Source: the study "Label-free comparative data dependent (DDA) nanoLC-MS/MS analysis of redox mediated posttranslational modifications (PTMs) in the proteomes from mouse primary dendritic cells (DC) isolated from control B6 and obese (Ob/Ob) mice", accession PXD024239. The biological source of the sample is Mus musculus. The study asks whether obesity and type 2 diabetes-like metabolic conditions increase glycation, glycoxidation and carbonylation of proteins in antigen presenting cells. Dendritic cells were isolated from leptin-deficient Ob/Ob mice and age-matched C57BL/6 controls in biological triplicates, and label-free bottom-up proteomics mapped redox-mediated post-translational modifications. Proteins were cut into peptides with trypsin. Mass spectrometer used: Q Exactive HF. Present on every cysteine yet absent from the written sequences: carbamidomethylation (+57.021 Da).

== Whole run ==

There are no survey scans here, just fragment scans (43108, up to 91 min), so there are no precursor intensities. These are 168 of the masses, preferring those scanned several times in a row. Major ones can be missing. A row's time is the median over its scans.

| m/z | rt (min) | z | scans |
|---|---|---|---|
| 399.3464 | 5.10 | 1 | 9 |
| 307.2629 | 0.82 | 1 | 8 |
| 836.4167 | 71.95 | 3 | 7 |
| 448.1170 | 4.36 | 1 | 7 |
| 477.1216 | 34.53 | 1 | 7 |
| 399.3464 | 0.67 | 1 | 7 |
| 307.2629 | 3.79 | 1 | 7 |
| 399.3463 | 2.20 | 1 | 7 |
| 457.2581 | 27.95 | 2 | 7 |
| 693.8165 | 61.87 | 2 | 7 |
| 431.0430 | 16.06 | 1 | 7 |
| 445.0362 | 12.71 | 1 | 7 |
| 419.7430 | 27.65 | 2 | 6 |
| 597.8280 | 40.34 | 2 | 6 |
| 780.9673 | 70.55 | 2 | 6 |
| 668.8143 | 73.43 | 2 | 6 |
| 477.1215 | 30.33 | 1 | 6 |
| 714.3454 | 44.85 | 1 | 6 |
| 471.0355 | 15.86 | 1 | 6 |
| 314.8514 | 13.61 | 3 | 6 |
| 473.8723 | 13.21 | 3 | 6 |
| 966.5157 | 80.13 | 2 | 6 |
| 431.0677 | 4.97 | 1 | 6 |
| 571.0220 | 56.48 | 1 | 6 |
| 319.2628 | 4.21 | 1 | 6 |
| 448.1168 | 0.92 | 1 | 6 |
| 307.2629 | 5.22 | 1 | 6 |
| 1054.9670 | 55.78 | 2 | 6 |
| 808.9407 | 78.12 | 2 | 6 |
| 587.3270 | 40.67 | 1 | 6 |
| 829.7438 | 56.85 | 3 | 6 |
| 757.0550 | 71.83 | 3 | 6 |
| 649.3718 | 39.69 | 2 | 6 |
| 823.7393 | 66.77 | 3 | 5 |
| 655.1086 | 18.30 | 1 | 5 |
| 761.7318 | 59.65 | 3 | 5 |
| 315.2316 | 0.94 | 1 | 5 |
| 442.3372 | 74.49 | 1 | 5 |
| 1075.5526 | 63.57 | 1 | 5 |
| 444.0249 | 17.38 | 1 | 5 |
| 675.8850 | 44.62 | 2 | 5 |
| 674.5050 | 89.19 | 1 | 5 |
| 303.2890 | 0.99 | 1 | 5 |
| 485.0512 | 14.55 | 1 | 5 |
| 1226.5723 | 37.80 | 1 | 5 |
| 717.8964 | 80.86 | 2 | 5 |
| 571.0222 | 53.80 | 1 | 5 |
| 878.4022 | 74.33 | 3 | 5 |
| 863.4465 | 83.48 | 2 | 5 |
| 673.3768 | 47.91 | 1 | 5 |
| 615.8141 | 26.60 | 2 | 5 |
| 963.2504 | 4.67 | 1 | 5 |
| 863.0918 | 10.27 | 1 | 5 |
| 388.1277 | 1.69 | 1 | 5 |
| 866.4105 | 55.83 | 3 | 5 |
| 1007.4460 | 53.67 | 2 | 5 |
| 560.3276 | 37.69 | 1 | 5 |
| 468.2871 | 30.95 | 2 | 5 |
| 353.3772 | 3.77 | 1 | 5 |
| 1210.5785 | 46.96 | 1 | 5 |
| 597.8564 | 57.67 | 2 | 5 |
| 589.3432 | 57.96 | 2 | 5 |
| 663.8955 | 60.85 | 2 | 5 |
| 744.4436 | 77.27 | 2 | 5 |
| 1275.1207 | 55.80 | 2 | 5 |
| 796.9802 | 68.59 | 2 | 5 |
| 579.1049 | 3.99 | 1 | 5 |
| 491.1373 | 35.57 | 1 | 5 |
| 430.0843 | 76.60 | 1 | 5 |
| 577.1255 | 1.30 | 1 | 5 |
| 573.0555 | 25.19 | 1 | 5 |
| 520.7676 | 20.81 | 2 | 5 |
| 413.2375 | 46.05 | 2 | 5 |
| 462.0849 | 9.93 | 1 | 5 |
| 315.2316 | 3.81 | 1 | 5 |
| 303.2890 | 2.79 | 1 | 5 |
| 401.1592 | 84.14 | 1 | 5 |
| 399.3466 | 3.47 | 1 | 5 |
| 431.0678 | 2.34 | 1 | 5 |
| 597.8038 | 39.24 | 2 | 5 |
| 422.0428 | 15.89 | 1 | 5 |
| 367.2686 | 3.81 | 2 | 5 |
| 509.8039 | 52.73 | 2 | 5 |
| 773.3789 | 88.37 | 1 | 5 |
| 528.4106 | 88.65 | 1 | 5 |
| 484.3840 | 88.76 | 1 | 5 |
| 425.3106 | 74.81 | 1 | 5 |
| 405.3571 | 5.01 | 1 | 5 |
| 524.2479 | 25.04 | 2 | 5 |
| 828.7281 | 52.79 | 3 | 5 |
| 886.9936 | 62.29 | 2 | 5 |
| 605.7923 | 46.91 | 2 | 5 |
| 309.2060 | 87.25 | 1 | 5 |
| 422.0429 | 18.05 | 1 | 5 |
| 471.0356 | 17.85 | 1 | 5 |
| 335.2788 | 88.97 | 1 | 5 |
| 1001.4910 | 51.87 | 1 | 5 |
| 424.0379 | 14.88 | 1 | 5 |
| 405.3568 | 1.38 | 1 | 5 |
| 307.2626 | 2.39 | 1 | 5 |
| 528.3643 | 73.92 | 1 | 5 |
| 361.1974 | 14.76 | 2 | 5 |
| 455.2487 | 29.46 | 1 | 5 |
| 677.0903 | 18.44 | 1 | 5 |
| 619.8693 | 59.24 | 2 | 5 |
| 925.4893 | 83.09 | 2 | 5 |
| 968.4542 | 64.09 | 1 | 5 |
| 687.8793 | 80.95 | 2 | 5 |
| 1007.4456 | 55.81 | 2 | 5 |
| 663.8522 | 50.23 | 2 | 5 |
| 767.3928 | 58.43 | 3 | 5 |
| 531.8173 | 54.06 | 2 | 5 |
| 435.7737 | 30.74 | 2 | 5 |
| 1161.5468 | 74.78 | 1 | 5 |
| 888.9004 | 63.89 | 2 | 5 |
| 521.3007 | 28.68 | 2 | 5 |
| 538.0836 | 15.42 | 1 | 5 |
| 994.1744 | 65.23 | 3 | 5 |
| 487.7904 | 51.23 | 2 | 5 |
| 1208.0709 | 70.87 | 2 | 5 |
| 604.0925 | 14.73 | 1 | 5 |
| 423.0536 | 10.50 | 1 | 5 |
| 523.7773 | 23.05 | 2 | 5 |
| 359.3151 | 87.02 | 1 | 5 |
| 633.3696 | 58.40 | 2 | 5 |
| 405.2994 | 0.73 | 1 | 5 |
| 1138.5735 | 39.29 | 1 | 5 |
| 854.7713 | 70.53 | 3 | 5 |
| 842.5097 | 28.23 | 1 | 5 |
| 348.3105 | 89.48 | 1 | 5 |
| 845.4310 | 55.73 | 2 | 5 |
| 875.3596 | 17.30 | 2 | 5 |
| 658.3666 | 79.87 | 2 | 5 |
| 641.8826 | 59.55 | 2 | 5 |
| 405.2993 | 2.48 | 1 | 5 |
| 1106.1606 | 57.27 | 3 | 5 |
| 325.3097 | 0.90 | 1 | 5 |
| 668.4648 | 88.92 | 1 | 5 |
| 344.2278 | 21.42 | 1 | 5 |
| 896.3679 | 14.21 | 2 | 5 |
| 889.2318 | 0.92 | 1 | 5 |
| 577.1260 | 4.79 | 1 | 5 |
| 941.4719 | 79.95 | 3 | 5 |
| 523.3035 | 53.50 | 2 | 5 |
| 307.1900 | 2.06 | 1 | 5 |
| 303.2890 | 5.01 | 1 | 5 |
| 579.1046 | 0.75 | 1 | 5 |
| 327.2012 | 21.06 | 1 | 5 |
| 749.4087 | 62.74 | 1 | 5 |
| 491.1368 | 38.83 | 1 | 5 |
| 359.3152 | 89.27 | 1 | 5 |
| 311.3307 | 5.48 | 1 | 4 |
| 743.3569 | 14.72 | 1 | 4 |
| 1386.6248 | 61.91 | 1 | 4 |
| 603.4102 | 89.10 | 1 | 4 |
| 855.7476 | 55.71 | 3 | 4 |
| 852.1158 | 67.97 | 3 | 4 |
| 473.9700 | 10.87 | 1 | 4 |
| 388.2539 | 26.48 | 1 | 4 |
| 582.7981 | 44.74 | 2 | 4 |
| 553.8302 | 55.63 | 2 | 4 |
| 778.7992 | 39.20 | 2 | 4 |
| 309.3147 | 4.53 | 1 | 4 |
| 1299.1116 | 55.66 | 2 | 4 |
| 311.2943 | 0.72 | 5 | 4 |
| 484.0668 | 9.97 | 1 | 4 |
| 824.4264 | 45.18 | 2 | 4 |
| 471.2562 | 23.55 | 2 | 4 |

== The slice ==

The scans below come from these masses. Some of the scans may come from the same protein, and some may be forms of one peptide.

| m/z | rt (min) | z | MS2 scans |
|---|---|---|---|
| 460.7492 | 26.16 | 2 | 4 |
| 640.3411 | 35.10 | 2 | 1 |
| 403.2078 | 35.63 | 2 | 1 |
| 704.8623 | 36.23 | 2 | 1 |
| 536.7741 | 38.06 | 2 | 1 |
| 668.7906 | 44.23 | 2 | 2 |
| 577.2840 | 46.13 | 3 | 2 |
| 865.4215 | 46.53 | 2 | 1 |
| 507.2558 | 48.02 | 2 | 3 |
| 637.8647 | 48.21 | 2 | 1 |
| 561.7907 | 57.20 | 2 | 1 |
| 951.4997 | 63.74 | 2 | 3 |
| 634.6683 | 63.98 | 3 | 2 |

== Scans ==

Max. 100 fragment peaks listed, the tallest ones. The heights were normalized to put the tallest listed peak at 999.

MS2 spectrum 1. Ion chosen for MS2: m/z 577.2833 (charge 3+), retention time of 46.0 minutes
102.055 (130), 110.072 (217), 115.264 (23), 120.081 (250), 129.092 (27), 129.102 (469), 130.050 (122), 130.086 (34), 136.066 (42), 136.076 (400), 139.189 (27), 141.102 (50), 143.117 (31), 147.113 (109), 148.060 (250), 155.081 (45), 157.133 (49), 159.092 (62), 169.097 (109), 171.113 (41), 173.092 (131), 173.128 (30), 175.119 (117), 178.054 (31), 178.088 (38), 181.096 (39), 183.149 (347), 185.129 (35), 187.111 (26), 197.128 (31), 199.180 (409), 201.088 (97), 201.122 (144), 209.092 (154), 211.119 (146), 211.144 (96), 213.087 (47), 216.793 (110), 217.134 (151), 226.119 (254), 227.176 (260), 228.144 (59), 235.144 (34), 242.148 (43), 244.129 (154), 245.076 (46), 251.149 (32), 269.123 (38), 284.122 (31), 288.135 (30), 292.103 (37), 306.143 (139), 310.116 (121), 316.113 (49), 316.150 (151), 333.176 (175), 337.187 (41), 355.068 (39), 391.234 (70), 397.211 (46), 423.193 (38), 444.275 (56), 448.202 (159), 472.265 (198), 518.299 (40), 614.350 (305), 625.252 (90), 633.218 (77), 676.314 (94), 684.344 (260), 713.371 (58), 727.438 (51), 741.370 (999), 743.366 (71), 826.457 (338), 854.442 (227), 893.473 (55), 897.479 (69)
Peptide call: ARPFPDGLAEDIDKGE (99%)
Fragment matches: 148.060 is y1 | 333.176 is y3 | 448.202 is y4 | 676.314 is y6 | 228.144 is b2 | 472.265 is b4 | 684.344 is b6 | 741.370 is b7 | 854.442 is b8 | 130.050 is y1-H2O | 316.150 is y3-NH3 | 211.119 is b2-NH3 | 713.371 is a7 | 826.457 is a8 | 242.148 is int. GLA | 316.113 is int. AED | 102.055 is E immonium | 120.081 is F immonium

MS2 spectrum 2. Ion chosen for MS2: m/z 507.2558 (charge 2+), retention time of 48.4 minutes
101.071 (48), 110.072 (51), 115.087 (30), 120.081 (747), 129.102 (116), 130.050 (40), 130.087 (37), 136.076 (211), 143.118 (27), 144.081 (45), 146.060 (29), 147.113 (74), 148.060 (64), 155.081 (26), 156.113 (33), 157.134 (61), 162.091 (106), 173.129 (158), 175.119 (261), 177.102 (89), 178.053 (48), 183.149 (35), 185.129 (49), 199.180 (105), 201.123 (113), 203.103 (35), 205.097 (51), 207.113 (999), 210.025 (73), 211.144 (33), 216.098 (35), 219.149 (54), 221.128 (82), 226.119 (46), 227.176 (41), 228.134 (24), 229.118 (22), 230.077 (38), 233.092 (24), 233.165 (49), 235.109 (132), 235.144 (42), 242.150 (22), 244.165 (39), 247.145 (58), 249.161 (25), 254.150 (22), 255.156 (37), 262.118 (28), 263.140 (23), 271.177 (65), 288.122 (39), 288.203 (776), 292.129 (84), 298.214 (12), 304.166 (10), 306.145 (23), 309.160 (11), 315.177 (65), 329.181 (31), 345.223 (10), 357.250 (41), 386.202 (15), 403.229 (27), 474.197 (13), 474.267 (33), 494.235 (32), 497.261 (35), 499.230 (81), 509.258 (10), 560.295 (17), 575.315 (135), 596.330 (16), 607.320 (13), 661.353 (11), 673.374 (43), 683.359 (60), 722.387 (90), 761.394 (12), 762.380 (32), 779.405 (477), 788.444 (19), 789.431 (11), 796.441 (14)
Peptide call: SFGFTADLR (99%)
Fragment matches: 175.119 is y1 | 288.203 is y2 | 403.229 is y3 | 474.267 is y4 | 575.315 is y5 | 722.387 is y6 | 779.405 is y7 | 235.109 is b2 | 292.129 is b3 | 271.177 is y2-NH3 | 386.202 is y3-NH3 | 761.394 is y7-H2O | 762.380 is y7-NH3 | 207.113 is a2 | 177.102 is int. FG-CO | 201.123 is int. DL-CO | 205.097 is int. FG | 229.118 is int. DL | 306.145 is int. GFT | 120.081 is F immonium

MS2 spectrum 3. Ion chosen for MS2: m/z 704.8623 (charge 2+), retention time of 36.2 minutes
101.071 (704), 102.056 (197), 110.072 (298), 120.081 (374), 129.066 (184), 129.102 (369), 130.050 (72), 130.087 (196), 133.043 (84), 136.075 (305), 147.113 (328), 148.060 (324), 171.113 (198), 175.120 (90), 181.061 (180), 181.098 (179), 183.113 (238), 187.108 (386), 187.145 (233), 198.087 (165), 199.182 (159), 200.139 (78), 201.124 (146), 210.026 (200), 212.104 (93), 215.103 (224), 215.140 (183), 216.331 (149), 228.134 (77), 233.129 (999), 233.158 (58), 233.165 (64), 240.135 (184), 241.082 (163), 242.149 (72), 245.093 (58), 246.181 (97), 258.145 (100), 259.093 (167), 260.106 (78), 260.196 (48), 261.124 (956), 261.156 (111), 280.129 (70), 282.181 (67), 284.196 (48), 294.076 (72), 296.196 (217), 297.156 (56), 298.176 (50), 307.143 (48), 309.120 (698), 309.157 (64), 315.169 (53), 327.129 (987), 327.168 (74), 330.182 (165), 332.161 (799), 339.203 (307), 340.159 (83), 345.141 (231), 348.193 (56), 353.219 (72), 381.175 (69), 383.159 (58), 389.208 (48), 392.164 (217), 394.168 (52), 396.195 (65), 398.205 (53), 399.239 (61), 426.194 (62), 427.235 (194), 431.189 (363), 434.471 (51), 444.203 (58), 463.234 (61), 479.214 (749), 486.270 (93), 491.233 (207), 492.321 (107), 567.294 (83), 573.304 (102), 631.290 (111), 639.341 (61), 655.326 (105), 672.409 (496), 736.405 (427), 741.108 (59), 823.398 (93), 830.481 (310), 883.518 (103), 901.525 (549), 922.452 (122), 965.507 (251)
Peptide call: ESQVAGTPM[Oxidation]FVVK (99%)
Fragment matches: 147.113 is y1 | 246.181 is y2 | 492.321 is y4 | 639.341 is y5 | 736.405 is y6 | 965.507 is y9 | 345.141 is b3 | 444.203 is b4 | 129.102 is y1-H2O | 130.087 is y1-NH3 | 672.409 is y6-CH4SO | 830.481 is y8-CH4SO | 327.129 is b3-H2O | 426.194 is b4-H2O | 102.056 is a1 | 101.071 is Q immonium | 120.081 is F immonium

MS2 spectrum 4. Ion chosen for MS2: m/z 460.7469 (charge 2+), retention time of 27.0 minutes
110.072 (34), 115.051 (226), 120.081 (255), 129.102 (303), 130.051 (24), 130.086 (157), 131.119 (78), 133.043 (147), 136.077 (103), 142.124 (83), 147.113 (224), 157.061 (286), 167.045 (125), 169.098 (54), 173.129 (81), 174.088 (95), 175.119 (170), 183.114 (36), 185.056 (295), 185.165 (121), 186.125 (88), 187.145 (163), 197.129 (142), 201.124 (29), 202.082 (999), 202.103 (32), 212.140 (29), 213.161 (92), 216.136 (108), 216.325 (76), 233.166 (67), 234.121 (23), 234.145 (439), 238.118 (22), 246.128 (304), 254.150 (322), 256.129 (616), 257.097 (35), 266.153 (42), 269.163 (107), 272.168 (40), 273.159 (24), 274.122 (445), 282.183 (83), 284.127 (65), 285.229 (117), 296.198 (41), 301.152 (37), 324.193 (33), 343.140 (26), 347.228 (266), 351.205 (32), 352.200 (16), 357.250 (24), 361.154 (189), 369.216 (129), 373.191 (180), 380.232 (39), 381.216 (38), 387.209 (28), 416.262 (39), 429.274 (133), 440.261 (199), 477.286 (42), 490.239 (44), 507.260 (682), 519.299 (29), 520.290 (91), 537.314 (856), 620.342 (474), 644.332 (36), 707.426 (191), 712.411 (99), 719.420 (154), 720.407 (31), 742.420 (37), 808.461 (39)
Peptide call: SNVLCLSK (99%)
Fragment matches: 147.113 is y1 | 234.145 is y2 | 347.228 is y3 | 507.260 is y4 | 620.342 is y5 | 719.420 is y6 | 202.082 is b2 | 301.152 is b3 | 129.102 is y1-H2O | 130.086 is y1-NH3 | 216.136 is y2-H2O | 490.239 is y4-NH3 | 351.205 is y6-H2O++ | 185.056 is b2-NH3 | 284.127 is b3-NH3 | 174.088 is a2 | 273.159 is a3 | 361.154 is int. CLS | 373.191 is int. VLC | 387.209 is int. LCL | 133.043 is C(cam) immonium

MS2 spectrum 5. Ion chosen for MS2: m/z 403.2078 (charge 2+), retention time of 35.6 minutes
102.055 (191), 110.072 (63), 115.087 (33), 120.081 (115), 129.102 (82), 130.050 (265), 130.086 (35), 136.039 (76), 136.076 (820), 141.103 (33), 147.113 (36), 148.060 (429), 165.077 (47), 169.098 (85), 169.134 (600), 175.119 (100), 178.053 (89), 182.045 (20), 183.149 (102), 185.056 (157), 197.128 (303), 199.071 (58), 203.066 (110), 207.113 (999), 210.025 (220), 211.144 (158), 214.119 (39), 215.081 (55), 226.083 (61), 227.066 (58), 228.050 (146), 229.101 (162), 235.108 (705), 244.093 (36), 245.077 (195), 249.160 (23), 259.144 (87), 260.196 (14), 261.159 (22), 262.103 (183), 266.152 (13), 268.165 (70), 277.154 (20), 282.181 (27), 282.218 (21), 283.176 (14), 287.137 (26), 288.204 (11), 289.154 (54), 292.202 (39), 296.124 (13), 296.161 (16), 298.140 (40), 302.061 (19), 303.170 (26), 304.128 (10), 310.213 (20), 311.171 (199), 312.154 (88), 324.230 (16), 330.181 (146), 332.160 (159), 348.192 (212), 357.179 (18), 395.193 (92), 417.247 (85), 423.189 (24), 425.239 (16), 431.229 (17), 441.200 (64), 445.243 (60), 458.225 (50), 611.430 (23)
Peptide call: AYLPVNE (95%)
Fragment matches: 148.060 is y1 | 262.103 is y2 | 458.225 is y4 | 235.108 is b2 | 348.192 is b3 | 445.243 is b4 | 130.050 is y1-H2O | 244.093 is y2-H2O | 245.077 is y2-NH3 | 441.200 is y4-NH3 | 330.181 is b3-H2O | 207.113 is a2 | 417.247 is a4 | 169.134 is int. PV-CO | 183.149 is int. LP-CO | 197.128 is int. PV | 211.144 is int. LP | 214.119 is int. VN | 249.160 is int. YL-CO | 277.154 is int. YL | 310.213 is int. LPV | 311.171 is int. PVN | 102.055 is E immonium | 136.076 is Y immonium

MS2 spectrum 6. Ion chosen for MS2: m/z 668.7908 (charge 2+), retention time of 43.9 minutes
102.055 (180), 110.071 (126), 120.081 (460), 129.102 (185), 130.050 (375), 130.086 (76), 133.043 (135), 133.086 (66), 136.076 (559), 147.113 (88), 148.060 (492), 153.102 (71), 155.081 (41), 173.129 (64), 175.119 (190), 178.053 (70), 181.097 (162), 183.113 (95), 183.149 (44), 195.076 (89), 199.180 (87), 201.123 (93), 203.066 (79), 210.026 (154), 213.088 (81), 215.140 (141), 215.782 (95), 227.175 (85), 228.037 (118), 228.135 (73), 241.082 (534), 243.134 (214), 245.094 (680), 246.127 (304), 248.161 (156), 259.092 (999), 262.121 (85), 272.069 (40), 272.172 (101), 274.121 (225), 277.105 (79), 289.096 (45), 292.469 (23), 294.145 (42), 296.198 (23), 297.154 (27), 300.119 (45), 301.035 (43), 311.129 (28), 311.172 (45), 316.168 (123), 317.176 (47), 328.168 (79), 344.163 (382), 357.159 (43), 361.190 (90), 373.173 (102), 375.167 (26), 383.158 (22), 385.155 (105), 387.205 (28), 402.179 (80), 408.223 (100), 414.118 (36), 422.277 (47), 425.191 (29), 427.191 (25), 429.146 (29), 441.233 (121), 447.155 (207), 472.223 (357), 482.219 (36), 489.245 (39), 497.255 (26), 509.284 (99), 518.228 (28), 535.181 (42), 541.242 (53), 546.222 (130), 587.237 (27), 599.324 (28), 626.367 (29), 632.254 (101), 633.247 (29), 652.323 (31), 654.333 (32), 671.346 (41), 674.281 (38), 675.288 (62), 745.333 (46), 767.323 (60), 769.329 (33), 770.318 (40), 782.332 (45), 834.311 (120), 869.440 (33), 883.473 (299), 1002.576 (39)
Peptide call: SDPM[Oxidation]VQCIIEE (99%)
Fragment matches: 148.060 is y1 | 277.105 is y2 | 203.066 is b2 | 300.119 is b3 | 447.155 is b4 | 546.222 is b5 | 674.281 is b6 | 834.311 is b7 | 130.050 is y1-H2O | 259.092 is y2-H2O | 383.158 is b4-CH4SO | 429.146 is b4-H2O | 770.318 is b7-CH4SO | 518.228 is a5 | 344.163 is int. PM[Oxidation]V | 375.167 is int. M[Oxidation]VQ | 387.205 is int. CII | 402.179 is int. QCI | 472.223 is int. PM[Oxidation]VQ | 632.254 is int. PM[Oxidation]VQC | 745.333 is int. PM[Oxidation]VQCI | 102.055 is E immonium | 133.043 is C(cam) immonium

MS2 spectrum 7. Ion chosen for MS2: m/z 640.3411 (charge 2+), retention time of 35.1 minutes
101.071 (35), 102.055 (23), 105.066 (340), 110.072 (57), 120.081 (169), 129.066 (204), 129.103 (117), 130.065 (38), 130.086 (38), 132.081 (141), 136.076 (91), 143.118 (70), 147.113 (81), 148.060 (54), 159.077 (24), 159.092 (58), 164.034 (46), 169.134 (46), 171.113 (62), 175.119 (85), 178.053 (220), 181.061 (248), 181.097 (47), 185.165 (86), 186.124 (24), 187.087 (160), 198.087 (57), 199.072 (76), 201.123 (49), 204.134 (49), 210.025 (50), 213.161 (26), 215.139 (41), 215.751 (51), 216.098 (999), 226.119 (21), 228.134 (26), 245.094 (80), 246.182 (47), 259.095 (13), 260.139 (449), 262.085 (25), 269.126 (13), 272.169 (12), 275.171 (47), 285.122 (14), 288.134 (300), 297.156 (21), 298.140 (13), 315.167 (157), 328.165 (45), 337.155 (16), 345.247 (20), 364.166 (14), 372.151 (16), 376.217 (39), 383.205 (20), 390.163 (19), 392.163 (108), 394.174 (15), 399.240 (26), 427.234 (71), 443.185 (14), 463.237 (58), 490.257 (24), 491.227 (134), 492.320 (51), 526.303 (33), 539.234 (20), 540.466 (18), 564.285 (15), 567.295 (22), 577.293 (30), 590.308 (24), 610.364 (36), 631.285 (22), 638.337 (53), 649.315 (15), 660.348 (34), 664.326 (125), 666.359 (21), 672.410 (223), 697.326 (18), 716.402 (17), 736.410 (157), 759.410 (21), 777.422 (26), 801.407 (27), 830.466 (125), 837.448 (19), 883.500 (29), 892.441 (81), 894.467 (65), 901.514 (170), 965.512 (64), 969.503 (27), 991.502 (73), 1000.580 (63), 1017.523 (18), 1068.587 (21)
Relative to scan 3, this peptide measures about 129.04 Da lighter. Shared peaks include that scan's y1, y2, y4, y6 and y9. Shifted by that mass: scan 3's b3 to 216.098 (b2 here), b4 to 315.167 (b3 here).
Peptide call: SQVAGTPM[Oxidation]FVVK (99%)
Fragment matches: 147.113 is y1 | 246.182 is y2 | 345.247 is y3 | 492.320 is y4 | 736.410 is y6 | 837.448 is y7 | 894.467 is y8 | 965.512 is y9 | 216.098 is b2 | 315.167 is b3 | 129.103 is y1-H2O | 130.086 is y1-NH3 | 672.410 is y6-CH4SO | 901.514 is y9-CH4SO | 1000.580 is y10-CH4SO | 198.087 is b2-H2O | 199.072 is b2-NH3 | 297.156 is b3-H2O | 298.140 is b3-NH3 | 228.134 is int. VAG | 392.163 is int. PM[Oxidation]F | 101.071 is Q immonium | 120.081 is F immonium

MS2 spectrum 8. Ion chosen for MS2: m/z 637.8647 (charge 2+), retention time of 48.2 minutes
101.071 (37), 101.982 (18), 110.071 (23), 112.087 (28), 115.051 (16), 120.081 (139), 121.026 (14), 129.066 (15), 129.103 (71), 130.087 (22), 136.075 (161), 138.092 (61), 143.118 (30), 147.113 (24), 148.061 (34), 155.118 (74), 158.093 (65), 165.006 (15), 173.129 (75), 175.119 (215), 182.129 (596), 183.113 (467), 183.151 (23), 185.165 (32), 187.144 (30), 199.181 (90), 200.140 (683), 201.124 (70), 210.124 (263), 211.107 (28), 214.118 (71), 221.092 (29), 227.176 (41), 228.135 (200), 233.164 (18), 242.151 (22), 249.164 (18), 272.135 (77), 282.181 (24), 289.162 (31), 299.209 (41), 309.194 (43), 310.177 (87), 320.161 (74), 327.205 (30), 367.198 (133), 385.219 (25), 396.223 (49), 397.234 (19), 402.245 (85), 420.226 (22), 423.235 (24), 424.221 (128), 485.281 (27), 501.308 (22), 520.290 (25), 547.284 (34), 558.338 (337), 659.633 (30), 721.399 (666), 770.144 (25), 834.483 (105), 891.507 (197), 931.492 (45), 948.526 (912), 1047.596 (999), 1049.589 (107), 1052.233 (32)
Peptide call: QVVGGIYGVLNR (99%)
Fragment matches: 175.119 is y1 | 289.162 is y2 | 402.245 is y3 | 558.338 is y5 | 721.399 is y6 | 834.483 is y7 | 891.507 is y8 | 948.526 is y9 | 1047.596 is y10 | 228.135 is b2 | 327.205 is b3 | 158.093 is y1-NH3 | 272.135 is y2-NH3 | 385.219 is y3-NH3 | 210.124 is b2-H2O | 211.107 is b2-NH3 | 309.194 is b3-H2O | 310.177 is b3-NH3 | 367.198 is b4-NH3 | 423.235 is b5-H2O | 424.221 is b5-NH3 | 101.071 is a1 | 200.140 is a2 | 299.209 is a3 | 115.051 is int. GG | 214.118 is int. VGG | 221.092 is int. YG | 320.161 is int. YGV | 112.087 is R-NH3 immonium | 136.075 is Y immonium

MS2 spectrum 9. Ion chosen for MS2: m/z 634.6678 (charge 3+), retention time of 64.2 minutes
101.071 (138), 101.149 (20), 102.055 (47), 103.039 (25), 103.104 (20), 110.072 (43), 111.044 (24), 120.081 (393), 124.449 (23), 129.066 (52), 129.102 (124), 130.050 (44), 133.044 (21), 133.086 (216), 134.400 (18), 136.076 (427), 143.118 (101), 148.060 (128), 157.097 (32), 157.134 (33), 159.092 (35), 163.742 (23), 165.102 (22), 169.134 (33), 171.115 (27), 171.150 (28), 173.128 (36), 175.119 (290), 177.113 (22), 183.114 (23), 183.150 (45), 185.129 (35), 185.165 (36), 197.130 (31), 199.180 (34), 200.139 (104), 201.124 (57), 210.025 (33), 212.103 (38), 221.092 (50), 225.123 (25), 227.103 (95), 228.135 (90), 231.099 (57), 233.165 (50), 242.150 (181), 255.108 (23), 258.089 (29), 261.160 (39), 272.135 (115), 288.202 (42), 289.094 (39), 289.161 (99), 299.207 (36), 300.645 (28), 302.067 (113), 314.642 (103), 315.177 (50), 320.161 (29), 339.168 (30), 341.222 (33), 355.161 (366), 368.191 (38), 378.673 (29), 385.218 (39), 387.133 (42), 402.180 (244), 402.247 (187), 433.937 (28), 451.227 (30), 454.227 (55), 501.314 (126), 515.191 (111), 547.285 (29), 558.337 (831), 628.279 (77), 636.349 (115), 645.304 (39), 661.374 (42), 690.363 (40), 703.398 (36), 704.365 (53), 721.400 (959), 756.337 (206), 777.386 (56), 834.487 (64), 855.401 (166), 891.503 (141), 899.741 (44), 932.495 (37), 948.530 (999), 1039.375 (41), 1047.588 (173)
Compared with scan 8, the neutral mass is about 627.27 Da heavier. Recurring here: scan 8's y2, y3, y5, y6, y7, y8, y9 and y10. Moved by the same mass: that scan's b2 to 855.401 (b7 here).
Peptide call: IQCPEQVVGGIYGVLNR (99%)
Fragment matches: 175.119 is y1 | 289.161 is y2 | 402.247 is y3 | 501.314 is y4 | 558.337 is y5 | 721.400 is y6 | 834.487 is y7 | 891.503 is y8 | 948.530 is y9 | 1047.588 is y10 | 242.150 is b2 | 402.180 is b3 | 628.279 is b5 | 756.337 is b6 | 855.401 is b7 | 272.135 is y2-NH3 | 385.218 is y3-NH3 | 704.365 is y6-NH3 | 225.123 is b2-NH3 | 129.102 is int. VG-CO | 143.118 is int. GI-CO | 157.097 is int. VG | 171.115 is int. GI | 200.139 is int. QV-CO | 221.092 is int. YG | 227.103 is int. PE | 228.135 is int. QV | 258.089 is int. CP | 320.161 is int. YGV | 355.161 is int. PEQ | 387.133 is int. CPE | 454.227 is int. PEQV | 515.191 is int. QCPE | 101.071 is Q immonium | 102.055 is E immonium | 133.044 is C(cam) immonium | 136.076 is Y immonium

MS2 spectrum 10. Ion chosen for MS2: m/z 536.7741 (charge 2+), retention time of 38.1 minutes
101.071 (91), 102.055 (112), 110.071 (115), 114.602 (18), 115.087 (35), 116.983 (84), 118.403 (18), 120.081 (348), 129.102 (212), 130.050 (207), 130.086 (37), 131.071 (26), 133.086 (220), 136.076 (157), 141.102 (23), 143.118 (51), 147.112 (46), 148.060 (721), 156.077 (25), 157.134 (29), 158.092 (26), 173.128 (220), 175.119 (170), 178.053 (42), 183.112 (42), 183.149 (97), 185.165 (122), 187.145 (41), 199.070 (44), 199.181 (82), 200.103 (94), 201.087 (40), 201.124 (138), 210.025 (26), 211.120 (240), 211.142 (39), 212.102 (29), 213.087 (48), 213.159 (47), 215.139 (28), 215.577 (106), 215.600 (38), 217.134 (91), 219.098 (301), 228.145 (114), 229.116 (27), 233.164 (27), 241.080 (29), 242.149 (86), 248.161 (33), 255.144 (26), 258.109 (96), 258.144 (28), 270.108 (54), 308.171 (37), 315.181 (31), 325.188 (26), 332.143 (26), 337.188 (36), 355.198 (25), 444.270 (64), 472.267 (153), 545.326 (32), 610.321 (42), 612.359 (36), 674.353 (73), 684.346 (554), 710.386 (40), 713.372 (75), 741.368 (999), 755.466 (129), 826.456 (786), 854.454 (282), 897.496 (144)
Relative to scan 1, the neutral mass is about 657.29 Da lighter. The peaks in common include that scan's b2, b4, b6, b7, b8 and y1.
Peptide call: ARPFPDGLAE (99%)
Fragment matches: 148.060 is y1 | 219.098 is y2 | 228.145 is b2 | 472.267 is b4 | 684.346 is b6 | 741.368 is b7 | 854.454 is b8 | 130.050 is y1-H2O | 201.087 is y2-H2O | 211.120 is b2-NH3 | 308.171 is b3-NH3 | 444.270 is a4 | 713.372 is a7 | 826.456 is a8 | 213.087 is int. PD | 242.149 is int. GLA | 270.108 is int. PDG | 102.055 is E immonium | 120.081 is F immonium

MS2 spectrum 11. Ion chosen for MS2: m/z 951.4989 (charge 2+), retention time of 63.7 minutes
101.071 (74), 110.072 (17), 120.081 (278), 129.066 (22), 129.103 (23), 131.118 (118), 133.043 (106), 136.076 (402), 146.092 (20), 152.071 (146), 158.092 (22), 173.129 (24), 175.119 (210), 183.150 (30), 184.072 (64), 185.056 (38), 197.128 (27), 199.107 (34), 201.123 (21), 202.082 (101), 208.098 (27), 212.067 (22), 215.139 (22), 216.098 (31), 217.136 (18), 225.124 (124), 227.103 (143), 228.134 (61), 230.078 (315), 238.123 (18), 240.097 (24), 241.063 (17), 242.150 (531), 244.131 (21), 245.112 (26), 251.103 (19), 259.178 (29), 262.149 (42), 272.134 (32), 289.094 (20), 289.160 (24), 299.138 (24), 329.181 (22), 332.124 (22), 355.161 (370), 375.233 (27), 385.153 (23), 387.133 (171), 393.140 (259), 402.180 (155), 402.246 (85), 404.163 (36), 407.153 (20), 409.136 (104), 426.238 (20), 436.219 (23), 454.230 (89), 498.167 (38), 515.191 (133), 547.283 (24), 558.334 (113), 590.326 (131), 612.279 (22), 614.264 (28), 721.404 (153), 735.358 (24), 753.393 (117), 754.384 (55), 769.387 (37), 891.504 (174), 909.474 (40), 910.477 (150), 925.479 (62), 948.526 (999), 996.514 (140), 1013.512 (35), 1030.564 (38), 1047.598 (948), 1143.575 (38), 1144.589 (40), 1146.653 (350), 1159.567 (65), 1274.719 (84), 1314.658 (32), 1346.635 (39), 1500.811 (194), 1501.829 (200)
The same neutral mass as scan 9, at another charge and at about the same time. Shared peaks include that scan's y1, y2, y3, y5, y6, y8, y9 and y10.
Peptide call: IQCPEQVVGGIYGVLNR (99%)
Fragment matches: 175.119 is y1 | 289.160 is y2 | 402.246 is y3 | 558.334 is y5 | 721.404 is y6 | 891.504 is y8 | 948.526 is y9 | 1047.598 is y10 | 1146.653 is y11 | 1274.719 is y12 | 1500.811 is y14 | 242.150 is b2 | 402.180 is b3 | 158.092 is y1-NH3 | 272.134 is y2-NH3 | 1030.564 is y10-NH3 | 225.124 is b2-NH3 | 385.153 is b3-NH3 | 199.107 is int. PE-CO | 227.103 is int. PE | 228.134 is int. QV | 289.094 is int. QC | 355.161 is int. PEQ | 387.133 is int. CPE | 454.230 is int. PEQV | 515.191 is int. QCPE | 101.071 is Q immonium | 133.043 is C(cam) immonium | 136.076 is Y immonium

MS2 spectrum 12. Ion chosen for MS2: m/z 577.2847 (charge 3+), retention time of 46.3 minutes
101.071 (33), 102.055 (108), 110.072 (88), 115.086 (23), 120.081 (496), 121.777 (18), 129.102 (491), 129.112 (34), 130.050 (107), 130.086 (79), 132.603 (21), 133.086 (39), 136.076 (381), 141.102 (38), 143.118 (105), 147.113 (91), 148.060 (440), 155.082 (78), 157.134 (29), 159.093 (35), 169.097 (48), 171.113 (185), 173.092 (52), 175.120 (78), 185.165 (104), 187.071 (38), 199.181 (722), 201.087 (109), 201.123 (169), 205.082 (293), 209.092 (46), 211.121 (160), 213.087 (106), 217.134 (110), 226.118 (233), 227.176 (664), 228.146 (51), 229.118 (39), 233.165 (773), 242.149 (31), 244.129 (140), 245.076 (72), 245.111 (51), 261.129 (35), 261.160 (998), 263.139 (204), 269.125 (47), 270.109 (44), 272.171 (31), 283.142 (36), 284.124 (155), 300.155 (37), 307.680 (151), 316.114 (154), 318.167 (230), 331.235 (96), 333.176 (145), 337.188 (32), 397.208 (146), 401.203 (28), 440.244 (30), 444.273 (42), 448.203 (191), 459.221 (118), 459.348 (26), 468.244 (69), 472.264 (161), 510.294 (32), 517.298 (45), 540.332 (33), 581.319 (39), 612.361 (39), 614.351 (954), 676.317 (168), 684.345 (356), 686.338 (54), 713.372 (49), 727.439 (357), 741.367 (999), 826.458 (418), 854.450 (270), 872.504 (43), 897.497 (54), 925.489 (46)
The same precursor as scan 1 and at about the same time. Shared peaks include that scan's b4, b6, b7, b8, y1, y3, y4 and y6.
Peptide call: ARPFPDGLAEDIDKGE (99%)
Fragment matches: 148.060 is y1 | 205.082 is y2 | 333.176 is y3 | 448.203 is y4 | 676.317 is y6 | 228.146 is b2 | 472.264 is b4 | 684.345 is b6 | 741.367 is b7 | 854.450 is b8 | 925.489 is b9 | 130.050 is y1-H2O | 187.071 is y2-H2O | 211.121 is b2-NH3 | 444.273 is a4 | 713.372 is a7 | 826.458 is a8 | 897.497 is a9 | 242.149 is int. GLA | 270.109 is int. PDG | 316.114 is int. AED | 102.055 is E immonium | 120.081 is F immonium | 129.112 is R immonium

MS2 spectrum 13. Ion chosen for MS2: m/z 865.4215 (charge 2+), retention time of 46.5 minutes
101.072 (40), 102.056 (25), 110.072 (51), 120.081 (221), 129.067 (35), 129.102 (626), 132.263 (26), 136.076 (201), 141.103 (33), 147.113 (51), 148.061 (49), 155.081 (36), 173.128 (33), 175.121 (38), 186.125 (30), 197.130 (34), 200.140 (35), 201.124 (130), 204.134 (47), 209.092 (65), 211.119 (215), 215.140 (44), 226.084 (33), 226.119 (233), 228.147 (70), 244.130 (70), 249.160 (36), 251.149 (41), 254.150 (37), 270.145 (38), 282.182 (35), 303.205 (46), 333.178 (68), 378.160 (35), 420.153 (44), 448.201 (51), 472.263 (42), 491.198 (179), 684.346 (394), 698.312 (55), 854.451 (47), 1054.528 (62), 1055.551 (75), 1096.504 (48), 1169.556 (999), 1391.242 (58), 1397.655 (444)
Same neutral mass as scan 1, at another charge. The peaks in common include that scan's b2, b4, b6, b8, y1, y3 and y4.
Peptide call: ARPFPDGLAEDIDKGE (99%)
Fragment matches: 148.061 is y1 | 333.178 is y3 | 448.201 is y4 | 228.147 is b2 | 472.263 is b4 | 684.346 is b6 | 854.451 is b8 | 1054.528 is b10 | 1169.556 is b11 | 1397.655 is b13 | 211.119 is b2-NH3 | 186.125 is int. KG | 244.130 is int. DK | 102.056 is E immonium | 120.081 is F immonium

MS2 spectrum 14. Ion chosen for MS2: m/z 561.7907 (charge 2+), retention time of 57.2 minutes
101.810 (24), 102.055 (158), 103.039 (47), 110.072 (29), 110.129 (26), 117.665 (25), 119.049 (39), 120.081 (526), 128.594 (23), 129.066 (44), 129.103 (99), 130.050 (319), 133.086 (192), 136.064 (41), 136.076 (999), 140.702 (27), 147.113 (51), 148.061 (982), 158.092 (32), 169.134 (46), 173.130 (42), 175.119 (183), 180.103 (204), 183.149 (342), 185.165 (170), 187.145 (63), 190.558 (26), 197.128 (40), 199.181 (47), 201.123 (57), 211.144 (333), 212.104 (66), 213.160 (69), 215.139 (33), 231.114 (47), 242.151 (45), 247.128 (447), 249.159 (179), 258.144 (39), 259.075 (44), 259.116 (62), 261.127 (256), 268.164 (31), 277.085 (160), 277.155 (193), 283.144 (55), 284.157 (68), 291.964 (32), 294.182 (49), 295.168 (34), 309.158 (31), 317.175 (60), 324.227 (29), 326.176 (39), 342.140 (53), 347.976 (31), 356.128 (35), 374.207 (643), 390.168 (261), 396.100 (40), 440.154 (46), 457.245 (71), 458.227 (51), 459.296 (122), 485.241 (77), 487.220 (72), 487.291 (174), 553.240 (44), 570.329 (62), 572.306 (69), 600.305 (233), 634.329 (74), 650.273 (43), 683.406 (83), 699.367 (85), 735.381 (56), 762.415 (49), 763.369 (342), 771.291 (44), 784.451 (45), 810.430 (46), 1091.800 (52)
Peptide call: LM[Oxidation]EPIYLVE (99%)
Fragment matches: 148.061 is y1 | 247.128 is y2 | 261.127 is b2 | 390.168 is b3 | 487.220 is b4 | 600.305 is b5 | 763.369 is b6 | 130.050 is y1-H2O | 197.128 is b2-CH4SO | 699.367 is b6-CH4SO | 374.207 is int. PIY | 487.291 is int. PIYL | 102.055 is E immonium | 136.076 is Y immonium

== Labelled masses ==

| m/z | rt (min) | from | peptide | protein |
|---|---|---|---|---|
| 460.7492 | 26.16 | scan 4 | SNVLCLSK | Eef2 |
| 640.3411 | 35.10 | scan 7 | SQVAGTPM[Oxidation]FVVK | Eef2 |
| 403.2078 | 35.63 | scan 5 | AYLPVNE | Eef2 |
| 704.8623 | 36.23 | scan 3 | ESQVAGTPM[Oxidation]FVVK | Eef2 |
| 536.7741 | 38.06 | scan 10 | ARPFPDGLAE | Eef2 |
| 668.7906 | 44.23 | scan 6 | SDPM[Oxidation]VQCIIEE | Eef2 |
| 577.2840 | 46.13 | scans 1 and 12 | ARPFPDGLAEDIDKGE | Eef2 |
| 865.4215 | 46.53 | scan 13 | ARPFPDGLAEDIDKGE | Eef2 |
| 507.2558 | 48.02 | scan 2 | SFGFTADLR | Eef2 |
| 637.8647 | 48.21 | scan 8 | QVVGGIYGVLNR | Eef2 |
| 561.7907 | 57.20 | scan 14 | LM[Oxidation]EPIYLVE | Eef2 |
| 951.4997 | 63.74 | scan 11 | IQCPEQVVGGIYGVLNR | Eef2 |
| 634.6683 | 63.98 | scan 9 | IQCPEQVVGGIYGVLNR | Eef2 |

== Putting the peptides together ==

- Scans 1, 2, 3, 4, 5, 6, 7, 8, 9, 10, 11, 12, 13 and 14: 11 peptides of Elongation factor 2 (Eef2, P58252). These scans cover residues 530-540, 587-594, 606-621, 740-765 and 773-801 of its 858 residues.